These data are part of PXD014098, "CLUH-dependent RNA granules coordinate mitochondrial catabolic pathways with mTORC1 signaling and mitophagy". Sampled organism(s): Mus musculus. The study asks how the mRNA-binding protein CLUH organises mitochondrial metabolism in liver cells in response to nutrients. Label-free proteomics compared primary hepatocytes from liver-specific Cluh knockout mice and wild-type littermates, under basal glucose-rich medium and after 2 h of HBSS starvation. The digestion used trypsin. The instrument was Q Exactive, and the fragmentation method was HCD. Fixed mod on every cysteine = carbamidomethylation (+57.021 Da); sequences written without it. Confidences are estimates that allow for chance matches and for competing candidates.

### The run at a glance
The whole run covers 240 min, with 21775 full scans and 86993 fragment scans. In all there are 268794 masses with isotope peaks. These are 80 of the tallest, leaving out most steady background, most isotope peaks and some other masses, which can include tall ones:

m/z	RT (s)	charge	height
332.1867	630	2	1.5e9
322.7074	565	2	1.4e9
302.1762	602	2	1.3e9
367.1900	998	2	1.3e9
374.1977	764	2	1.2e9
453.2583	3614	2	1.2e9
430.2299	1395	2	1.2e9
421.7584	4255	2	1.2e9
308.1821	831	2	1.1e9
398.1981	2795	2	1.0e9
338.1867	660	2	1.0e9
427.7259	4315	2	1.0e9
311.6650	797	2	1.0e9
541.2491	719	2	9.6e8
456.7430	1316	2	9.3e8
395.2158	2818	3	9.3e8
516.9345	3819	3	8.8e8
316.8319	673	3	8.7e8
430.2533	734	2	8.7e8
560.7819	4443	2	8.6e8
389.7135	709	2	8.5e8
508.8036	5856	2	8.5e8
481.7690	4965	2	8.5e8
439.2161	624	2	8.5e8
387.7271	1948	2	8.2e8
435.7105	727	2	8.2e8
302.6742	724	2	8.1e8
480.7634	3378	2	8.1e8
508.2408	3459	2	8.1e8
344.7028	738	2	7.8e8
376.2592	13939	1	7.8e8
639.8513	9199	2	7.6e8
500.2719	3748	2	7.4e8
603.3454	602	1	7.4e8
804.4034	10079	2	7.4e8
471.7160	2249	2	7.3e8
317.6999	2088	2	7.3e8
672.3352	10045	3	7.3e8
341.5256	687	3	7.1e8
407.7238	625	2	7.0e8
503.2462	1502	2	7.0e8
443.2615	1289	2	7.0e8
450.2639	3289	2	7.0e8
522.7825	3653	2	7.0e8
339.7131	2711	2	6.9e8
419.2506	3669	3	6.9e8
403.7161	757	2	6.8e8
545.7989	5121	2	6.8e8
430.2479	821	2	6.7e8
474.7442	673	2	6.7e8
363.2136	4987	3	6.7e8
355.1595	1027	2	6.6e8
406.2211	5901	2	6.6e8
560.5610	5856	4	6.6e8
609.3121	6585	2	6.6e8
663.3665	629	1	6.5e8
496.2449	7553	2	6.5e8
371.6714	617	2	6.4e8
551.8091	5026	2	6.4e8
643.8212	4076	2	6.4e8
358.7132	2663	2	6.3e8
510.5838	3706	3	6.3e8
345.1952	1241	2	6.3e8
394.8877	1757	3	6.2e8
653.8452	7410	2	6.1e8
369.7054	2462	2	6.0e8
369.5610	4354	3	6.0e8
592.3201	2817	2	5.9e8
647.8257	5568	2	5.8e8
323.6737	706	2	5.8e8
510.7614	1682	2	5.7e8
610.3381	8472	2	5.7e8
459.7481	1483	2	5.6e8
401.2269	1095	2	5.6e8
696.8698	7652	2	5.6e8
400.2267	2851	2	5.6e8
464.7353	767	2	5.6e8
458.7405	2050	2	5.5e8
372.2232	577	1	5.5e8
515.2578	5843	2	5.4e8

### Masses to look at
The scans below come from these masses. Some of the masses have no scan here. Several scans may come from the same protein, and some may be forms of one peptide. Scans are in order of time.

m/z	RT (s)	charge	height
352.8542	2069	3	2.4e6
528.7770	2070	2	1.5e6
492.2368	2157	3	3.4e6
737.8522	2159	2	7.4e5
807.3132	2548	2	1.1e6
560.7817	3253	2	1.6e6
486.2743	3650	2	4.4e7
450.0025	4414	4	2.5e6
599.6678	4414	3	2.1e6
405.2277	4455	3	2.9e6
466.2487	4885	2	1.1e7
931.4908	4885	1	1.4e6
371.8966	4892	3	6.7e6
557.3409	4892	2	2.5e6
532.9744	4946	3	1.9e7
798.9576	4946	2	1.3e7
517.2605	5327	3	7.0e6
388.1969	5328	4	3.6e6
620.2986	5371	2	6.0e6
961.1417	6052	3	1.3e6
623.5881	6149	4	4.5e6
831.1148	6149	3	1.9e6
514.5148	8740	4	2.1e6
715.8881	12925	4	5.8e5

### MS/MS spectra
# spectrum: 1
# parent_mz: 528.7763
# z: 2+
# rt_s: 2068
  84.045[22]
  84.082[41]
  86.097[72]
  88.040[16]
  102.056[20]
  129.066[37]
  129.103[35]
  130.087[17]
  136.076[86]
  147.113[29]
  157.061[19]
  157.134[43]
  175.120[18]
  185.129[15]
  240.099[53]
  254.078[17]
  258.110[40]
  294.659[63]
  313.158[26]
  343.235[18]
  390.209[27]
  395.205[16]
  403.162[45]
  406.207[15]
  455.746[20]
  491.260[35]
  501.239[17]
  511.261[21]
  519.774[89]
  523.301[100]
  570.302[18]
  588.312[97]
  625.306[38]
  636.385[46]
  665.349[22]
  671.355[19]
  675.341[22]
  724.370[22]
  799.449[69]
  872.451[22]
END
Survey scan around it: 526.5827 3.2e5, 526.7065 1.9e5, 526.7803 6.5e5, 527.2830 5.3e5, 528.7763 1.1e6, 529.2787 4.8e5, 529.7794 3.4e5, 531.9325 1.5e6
Fragment annotation:
ion	m/z
y1+ +K	147.11
y4+ +GYR	523.30
y5+ +L	636.39
y6+ +Y	799.45
b2+ +EQ	258.11
y1-H2O+	129.10
y1-NH3+	130.09
y7-NH3++	455.75
b2-H2O+	240.10
b3-H2O+	403.16
a1+	102.06
parent-H2O++	519.77
imm(E-H2O)	84.05
imm(K-NH3)	84.08
imm(L/I)	86.10
imm(Y)	136.08
Proposed sequence: EQYLGYRK
Confidence: near certain, 99%

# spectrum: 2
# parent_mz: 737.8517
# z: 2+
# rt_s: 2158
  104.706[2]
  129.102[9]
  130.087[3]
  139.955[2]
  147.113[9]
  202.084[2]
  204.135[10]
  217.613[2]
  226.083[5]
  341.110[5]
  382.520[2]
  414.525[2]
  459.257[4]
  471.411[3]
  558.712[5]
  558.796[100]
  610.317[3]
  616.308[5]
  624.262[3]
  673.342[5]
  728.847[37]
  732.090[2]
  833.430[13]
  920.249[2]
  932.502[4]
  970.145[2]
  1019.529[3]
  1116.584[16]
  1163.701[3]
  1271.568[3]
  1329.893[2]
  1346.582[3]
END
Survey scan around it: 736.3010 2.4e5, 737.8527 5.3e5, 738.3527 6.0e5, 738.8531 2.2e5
Fragment annotation:
ion	m/z
y1+ +K	147.11
y2+ +G	204.14
y5+ +PSA	459.26
y8+ +MRS	833.43
y9+ +V	932.50
y10+ +S	1019.53
y11+ +P	1116.58
y11++	558.80
y12++ +D	616.31
b12+	1271.57
y1-H2O+	129.10
y1-NH3+	130.09
b2-H2O+	226.08
b3-H2O+	341.11
b6-H2O+	624.26
parent-H2O++	728.85
Proposed sequence: ENDPSVMRSPSAGK
Confidence: near certain, 99%

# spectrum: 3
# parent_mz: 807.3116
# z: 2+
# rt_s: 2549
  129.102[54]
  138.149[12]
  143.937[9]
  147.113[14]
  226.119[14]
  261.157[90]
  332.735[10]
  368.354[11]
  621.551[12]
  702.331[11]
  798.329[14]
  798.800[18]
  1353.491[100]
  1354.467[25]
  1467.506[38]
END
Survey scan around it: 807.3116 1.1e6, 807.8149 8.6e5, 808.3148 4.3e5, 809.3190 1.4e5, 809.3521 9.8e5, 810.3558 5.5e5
Fragment annotation: none made
Proposed sequence: unidentified

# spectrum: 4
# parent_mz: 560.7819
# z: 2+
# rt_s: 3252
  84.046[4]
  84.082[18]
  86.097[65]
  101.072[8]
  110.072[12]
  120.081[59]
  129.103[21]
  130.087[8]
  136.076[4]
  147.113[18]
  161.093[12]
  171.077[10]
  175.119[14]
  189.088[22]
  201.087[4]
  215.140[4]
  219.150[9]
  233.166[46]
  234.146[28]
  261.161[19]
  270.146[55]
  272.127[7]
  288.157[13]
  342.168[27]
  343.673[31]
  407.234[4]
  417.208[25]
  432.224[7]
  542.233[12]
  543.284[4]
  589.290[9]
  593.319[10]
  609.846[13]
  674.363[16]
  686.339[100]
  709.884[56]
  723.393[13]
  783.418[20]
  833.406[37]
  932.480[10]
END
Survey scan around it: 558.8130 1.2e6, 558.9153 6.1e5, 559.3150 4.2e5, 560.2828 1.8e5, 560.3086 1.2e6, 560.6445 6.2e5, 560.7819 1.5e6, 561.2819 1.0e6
Fragment annotation: none made
Proposed sequence: no reliable match

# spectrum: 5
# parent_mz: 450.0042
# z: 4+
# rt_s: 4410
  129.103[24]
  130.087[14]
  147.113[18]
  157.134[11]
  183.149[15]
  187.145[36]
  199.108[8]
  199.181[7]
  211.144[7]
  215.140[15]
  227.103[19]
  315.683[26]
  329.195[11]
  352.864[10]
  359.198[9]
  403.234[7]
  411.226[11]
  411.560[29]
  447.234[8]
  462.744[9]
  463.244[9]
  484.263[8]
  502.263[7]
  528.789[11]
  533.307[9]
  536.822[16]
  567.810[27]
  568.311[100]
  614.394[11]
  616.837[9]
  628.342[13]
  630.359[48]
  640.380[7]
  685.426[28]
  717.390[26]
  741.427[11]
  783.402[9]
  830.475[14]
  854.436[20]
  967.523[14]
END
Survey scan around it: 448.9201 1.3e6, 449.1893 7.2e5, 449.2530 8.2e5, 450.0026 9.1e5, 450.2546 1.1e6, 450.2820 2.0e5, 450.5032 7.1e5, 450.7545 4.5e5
Fragment annotation:
ion	m/z
y1+ +K	147.11
y4+ +TER	533.31
y5+ +P	630.36
y5++	315.68
y6+ +S	717.39
y6++	359.20
y7+ +L	830.48
y9++ +PE	528.79
y9+++	352.86
b6+	640.38
b7+ +T	741.43
b9+ +PE	967.52
b9++	484.26
y1-H2O+	129.10
y1-NH3+	130.09
a2+	157.13
Proposed sequence: LAERLGTPELSPTERK
Confidence: very likely, 90%

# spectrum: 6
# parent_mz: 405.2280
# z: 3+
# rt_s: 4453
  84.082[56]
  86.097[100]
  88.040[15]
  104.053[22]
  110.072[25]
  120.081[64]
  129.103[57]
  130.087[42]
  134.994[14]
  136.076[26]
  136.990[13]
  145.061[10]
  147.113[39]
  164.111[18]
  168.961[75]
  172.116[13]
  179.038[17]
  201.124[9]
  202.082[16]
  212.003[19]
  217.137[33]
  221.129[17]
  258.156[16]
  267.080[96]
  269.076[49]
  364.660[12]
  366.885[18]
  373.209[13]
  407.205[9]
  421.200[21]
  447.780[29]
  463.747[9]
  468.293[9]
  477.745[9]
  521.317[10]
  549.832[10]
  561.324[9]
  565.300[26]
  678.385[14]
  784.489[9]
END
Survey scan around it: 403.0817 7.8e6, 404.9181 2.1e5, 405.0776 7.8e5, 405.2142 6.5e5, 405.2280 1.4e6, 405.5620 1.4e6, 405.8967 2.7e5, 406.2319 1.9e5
Fragment annotation:
ion	m/z
y1+ +K	147.11
y7++	447.78
y8++ +F	521.32
y9++ +G	549.83
y9+++	366.89
b6++	364.66
b7++ +L	421.20
b8++ +L	477.75
y1-H2O+	129.10
y1-NH3+	130.09
a1+	88.04
a2+	145.06
imm(K-NH3)	84.08
imm(L/I)	86.10
imm(H)	110.07
imm(F)	120.08
Proposed sequence: DGFHRDLLIK
Confidence: near certain, 99%

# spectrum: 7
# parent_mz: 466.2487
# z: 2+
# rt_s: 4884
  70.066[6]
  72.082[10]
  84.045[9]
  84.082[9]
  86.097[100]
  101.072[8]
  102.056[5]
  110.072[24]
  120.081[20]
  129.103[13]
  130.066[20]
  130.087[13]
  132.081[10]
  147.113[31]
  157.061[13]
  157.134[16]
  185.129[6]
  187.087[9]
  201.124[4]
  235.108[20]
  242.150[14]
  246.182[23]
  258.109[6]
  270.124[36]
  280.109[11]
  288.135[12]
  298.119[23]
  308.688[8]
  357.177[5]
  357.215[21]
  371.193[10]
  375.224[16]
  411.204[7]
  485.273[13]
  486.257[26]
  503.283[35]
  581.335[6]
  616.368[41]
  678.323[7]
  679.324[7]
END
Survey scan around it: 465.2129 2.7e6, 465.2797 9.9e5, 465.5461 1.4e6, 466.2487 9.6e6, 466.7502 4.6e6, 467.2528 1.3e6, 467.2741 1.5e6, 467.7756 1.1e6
Fragment annotation:
ion	m/z
y1+ +K	147.11
y2+ +V	246.18
y3+ +E	375.22
b4+	371.19
y1-H2O+	129.10
y1-NH3+	130.09
y3-H2O+	357.22
imm(V)	72.08
imm(E-H2O)	84.05
imm(K-NH3)	84.08
imm(L/I)	86.10
imm(E)	102.06
Proposed sequence: ADIAWEVK
Confidence: very likely, 95%

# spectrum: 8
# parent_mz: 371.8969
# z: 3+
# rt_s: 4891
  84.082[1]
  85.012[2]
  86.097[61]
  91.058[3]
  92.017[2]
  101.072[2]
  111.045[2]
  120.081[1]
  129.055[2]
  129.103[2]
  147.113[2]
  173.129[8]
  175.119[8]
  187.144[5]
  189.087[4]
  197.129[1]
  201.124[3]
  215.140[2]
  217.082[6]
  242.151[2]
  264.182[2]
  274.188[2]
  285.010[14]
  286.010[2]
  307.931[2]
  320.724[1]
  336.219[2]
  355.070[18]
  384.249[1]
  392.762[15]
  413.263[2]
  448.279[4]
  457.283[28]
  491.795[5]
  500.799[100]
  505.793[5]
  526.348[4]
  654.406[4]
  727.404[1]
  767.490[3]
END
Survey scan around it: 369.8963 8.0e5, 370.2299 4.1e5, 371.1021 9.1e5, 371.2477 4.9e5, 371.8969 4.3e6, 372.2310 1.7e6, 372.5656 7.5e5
Fragment annotation:
ion	m/z
y1+ +R	175.12
y2+ +V	274.19
y5++ +QLR	336.22
y6++ +L	392.76
y7++ +E	457.28
y8++ +S	500.80
b2+ +LS	201.12
y3-NH3+	413.26
y4-NH3+	526.35
y5-NH3+	654.41
y6-NH3+	767.49
y6-NH3++	384.25
y7-H2O++	448.28
y8-H2O++	491.80
a2+	173.13
int. SE-CO	189.09
int. SE	217.08
int. LQ	242.15
imm(L/I)	86.10
imm(Q)	101.07
Proposed sequence: LSELQLRVR
Confidence: near certain, 99%

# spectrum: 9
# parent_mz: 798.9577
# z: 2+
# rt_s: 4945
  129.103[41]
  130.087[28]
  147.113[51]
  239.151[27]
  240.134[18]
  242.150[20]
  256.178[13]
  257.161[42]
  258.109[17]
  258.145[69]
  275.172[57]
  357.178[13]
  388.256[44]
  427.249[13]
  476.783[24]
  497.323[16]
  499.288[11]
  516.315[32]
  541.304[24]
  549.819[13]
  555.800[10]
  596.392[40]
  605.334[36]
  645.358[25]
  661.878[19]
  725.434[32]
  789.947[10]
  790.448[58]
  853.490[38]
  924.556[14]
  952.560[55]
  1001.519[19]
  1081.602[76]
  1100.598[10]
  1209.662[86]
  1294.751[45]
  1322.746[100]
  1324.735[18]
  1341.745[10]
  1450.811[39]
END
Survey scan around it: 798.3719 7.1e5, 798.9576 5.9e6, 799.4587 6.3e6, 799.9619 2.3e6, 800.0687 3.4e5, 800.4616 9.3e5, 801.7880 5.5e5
Fragment annotation:
ion	m/z
y1+ +K	147.11
y2+ +Q	275.17
y3+ +I	388.26
y4+ +Q	516.32
y5+ +E	645.36
y8+ +EQV	1001.52
y9+ +V	1100.60
y11+ +QL	1341.75
b2+ +VR	256.18
b4+ +QL	497.32
b5+ +V	596.39
b6+ +E	725.43
b7+ +Q	853.49
b7++	427.25
b8+ +V	952.56
b8++	476.78
b9+ +E	1081.60
b9++	541.30
b10+ +Q	1209.66
b10++	605.33
b11+ +I	1322.75
b11++	661.88
b12+ +Q	1450.81
y1-H2O+	129.10
y1-NH3+	130.09
y2-H2O+	257.16
y2-NH3+	258.15
y4-NH3+	499.29
b2-NH3+	239.15
a11+	1294.75
parent-H2O++	789.95
parent-NH3++	790.45
int. QL	242.15
int. EQ	258.11
int. VEQ	357.18
Proposed sequence: VRQLVEQVEQIQK
Confidence: near certain, 99%

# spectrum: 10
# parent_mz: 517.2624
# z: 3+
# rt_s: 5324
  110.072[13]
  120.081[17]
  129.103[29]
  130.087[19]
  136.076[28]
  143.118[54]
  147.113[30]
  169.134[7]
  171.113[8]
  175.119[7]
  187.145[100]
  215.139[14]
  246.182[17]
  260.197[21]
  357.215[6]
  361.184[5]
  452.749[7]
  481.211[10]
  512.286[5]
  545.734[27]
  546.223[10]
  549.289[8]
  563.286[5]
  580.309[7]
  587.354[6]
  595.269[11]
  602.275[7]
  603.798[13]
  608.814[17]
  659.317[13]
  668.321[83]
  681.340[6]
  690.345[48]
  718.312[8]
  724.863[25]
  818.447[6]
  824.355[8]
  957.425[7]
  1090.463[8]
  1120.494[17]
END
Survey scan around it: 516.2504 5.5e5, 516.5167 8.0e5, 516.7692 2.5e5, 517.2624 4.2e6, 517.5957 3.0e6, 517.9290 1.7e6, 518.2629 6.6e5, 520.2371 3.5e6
Fragment annotation:
ion	m/z
y1+ +K	147.11
y2+ +V	246.18
y4+ +HE	512.29
y9++	603.80
y10++ +E	668.32
y11++ +L	724.86
b2+ +TL	215.14
y1-H2O+	129.10
y1-NH3+	130.09
y3-H2O+	357.22
y10-H2O++	659.32
a2+	187.15
imm(H)	110.07
imm(F)	120.08
Proposed sequence: TLEDRFFEHEVK
Confidence: near certain, 99%

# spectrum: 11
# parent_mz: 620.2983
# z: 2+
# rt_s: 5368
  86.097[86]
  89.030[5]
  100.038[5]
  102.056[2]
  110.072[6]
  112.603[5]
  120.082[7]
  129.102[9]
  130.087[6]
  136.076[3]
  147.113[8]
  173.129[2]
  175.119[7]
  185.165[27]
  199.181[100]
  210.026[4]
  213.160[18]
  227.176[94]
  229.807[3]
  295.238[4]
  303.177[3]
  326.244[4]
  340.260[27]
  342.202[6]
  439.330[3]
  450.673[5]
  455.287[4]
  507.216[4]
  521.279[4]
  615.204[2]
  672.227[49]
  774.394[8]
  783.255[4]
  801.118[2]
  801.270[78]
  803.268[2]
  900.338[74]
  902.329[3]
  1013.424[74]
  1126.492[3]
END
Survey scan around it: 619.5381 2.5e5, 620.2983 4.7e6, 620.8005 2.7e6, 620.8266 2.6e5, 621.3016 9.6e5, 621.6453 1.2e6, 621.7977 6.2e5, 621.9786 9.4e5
Fragment annotation:
ion	m/z
y1+ +K	147.11
y8+	1013.42
y8++	507.22
b2+ +IL	227.18
b4+ +EV	455.29
y1-H2O+	129.10
y1-NH3+	130.09
a2+	199.18
int. LEV	342.20
imm(L/I)	86.10
imm(E)	102.06
imm(F)	120.08
Proposed sequence: ILEVSFCEDK
Confidence: very likely, 90%

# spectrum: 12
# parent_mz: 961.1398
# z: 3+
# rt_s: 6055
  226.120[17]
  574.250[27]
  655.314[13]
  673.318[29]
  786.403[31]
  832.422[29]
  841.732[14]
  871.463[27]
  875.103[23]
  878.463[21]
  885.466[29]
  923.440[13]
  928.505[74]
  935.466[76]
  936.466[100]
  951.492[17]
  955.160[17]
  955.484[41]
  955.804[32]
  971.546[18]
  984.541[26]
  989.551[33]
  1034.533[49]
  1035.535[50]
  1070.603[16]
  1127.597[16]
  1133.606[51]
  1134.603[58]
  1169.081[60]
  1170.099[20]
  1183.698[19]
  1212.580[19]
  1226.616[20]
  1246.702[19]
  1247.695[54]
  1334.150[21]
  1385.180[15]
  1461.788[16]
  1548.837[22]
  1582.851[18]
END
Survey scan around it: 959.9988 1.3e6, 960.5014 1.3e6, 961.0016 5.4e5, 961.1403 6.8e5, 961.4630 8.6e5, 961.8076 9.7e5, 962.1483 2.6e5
Fragment annotation:
ion	m/z
y15++	832.42
y21++	1169.08
y24++ +SEN	1334.15
y25+++ +T	923.44
Proposed sequence: ITSENPDEGFKPSSGTVQELNFRSNK
Confidence: toss-up, 60%

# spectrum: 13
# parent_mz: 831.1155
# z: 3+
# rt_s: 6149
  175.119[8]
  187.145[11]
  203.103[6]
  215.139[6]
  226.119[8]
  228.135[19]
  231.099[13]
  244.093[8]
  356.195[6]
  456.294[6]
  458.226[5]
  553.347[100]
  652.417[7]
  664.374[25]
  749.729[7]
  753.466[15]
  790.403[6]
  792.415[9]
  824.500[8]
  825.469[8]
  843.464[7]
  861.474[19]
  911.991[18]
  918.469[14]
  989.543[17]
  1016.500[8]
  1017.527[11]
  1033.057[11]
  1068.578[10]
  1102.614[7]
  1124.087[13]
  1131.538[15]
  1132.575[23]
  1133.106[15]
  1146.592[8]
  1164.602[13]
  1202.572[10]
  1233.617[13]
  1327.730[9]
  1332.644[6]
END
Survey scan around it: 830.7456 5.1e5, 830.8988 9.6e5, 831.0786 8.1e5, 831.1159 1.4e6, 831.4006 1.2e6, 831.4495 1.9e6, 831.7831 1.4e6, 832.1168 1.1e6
Fragment annotation:
ion	m/z
y8+	861.47
y9+ +Q	989.54
y10+ +I	1102.61
y12+ +PQ	1327.73
y12++	664.37
y16++	843.46
y17++ +H	911.99
y19++ +EL	1033.06
y20++ +A	1068.58
b2+ +VQ	228.14
b3+ +Q	356.20
b11+	1164.60
y21-NH3++	1124.09
b11-H2O+	1146.59
Proposed sequence: VQQAELHTGSLPQIQSTALRGEK
Confidence: very likely, 90%

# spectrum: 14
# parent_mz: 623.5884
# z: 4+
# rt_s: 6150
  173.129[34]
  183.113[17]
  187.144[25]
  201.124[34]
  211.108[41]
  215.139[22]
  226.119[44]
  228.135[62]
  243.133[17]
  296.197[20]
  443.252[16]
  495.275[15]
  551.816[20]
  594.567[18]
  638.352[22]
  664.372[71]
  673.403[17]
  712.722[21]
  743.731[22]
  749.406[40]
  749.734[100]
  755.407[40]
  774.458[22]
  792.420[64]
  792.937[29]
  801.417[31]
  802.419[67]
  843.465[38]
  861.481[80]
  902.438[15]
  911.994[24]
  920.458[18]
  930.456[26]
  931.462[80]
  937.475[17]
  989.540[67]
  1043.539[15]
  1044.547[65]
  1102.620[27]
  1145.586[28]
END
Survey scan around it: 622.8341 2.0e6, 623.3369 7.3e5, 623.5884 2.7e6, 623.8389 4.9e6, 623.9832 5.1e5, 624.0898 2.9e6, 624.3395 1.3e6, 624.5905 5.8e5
The same neutral mass as scan 13, in a different charge state and at about the same time. The peaks in common include scan 13's b2+, y8+, y9+, y10+, y12++, y16++ and y17++.
Fragment annotation:
ion	m/z
y6+	673.40
y8+ +ST	861.48
y9+ +Q	989.54
y9++	495.28
y10+ +I	1102.62
y10++	551.82
y12++ +PQ	664.37
y12+++	443.25
y15++ +GSL	792.94
y16++ +T	843.47
y17++ +H	911.99
y20+++ +AEL	712.72
y21+++ +Q	755.41
b2+ +VQ	228.14
b2-NH3+	211.11
int. SL-CO	173.13
int. SL-H2O	183.11
int. SL	201.12
int. EL-CO	215.14
int. PQ	226.12
int. EL	243.13
Proposed sequence: VQQAELHTGSLPQIQSTALRGEK
Confidence: near certain, 99%

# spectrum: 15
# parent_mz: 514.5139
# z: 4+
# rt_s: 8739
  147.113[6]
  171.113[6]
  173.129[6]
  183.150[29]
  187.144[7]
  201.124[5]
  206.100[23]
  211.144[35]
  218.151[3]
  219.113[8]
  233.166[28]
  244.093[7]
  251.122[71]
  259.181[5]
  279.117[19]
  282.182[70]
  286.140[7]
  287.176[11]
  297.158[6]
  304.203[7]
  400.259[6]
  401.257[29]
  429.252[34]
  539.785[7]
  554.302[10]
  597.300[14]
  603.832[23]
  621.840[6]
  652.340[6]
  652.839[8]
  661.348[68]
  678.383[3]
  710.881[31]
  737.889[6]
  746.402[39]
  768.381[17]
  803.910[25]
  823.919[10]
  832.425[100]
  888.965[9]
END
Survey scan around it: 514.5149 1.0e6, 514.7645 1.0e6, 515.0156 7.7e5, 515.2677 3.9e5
Fragment annotation:
ion	m/z
y1+ +K	147.11
y2+ +A	218.15
y9++	554.30
y10++ +V	603.83
y11++ +D	661.35
y12++ +V	710.88
y13++ +A	746.40
y14++ +D	803.91
y15++ +G	832.43
y16++ +L	888.97
b2+ +MF	279.12
y2-NH3+	201.12
y11-H2O++	652.34
y11-NH3++	652.84
y13-NH3++	737.89
y15-NH3++	823.92
a2+	251.12
int. LG	171.11
int. GDA	244.09
int. LGD	286.14
Proposed sequence: MFLGDAVDVFEARRTEAK
Confidence: near certain, 99%

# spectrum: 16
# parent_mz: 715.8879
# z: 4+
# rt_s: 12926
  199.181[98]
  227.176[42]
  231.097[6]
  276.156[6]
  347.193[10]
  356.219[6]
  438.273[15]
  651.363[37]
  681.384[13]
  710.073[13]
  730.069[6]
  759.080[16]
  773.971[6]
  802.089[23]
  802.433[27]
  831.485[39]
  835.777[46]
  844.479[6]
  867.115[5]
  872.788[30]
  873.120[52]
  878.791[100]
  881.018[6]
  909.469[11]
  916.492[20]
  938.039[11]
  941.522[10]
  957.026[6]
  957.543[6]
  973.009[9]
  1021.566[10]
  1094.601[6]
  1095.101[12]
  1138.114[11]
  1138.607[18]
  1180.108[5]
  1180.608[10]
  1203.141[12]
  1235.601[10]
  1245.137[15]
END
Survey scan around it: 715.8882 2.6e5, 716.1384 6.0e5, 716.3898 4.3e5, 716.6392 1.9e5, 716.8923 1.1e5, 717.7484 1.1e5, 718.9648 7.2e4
Fragment annotation:
ion	m/z
y2+ +EK	276.16
y3+ +A	347.19
y11++	651.36
y18++	1094.60
y18+++	730.07
y19++ +S	1138.11
y19+++	759.08
y20+++ +E	802.09
y21+++ +T	835.78
y22+++ +E	878.79
y23+++ +L	916.49
b2+ +LL	227.18
b3+ +E	356.22
a2+	199.18
int. ET	231.10
y18++ isotope	1095.10
y19++ isotope	1138.61
Proposed sequence: LLETESFQLNRIDTGWLDRLIAEK
Confidence: very likely, 90%

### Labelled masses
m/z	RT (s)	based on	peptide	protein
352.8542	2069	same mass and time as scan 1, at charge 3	EQYLGYRK	Nup58
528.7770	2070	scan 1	EQYLGYRK	Nup58
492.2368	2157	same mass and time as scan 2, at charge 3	ENDPSVMRSPSAGK	Acaca
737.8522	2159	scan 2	ENDPSVMRSPSAGK	Acaca
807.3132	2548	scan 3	no label	-
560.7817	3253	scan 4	no label	-
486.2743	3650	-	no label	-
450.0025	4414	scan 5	LAERLGTPELSPTERK	Acaca
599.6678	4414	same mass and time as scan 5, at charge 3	LAERLGTPELSPTERK	Acaca
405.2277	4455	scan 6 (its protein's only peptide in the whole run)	DGFHRDLLIK	Pigx (rests on one peptide)
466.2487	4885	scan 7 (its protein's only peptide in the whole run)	ADIAWEVK	Uncharacterized protein (Q8CC72) (rests on one peptide)
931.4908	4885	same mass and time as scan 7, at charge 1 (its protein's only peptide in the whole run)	ADIAWEVK	Uncharacterized protein (Q8CC72) (rests on one peptide)
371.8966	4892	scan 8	LSELQLRVR	Tmed9
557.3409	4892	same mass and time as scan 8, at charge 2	LSELQLRVR	Tmed9
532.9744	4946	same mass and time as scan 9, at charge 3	VRQLVEQVEQIQK	Tmed9
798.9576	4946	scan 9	VRQLVEQVEQIQK	Tmed9
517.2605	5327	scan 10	TLEDRFFEHEVK	Atp6v0d1
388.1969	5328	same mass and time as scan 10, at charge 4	TLEDRFFEHEVK	Atp6v0d1
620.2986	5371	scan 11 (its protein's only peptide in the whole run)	ILEVSFCEDK	Chd9 (rests on one peptide)
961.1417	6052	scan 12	ITSENPDEGFKPSSGTVQELNFRSNK (uncertain)	Acaca (or a close relative), if the peptide is right
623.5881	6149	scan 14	VQQAELHTGSLPQIQSTALRGEK	Acaca
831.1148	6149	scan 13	VQQAELHTGSLPQIQSTALRGEK	Acaca
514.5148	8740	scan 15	MFLGDAVDVFEARRTEAK	Nup58
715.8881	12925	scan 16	LLETESFQLNRIDTGWLDRLIAEK	Acaca

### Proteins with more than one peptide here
- Scans 1 and 15: 2 peptides of Nucleoporin p58/p45 (Nup58, Q8R332). These scans cover residues 403-428 of its 587 residues.
- Scans 2, 5, 13, 14 and 16: 4 peptides of Acetyl-CoA carboxylase 1 (Acaca, Q5SWU9). These scans cover residues 596-619, 747-760, 825-847 and 2146-2161 of its 2345 residues. Scan 12 may belong here too.
- Scans 8 and 9: 2 peptides of Transmembrane emp24 domain-containing protein 9 (Tmed9, Q99KF1). These scans cover residues 161-180 of its 235 residues.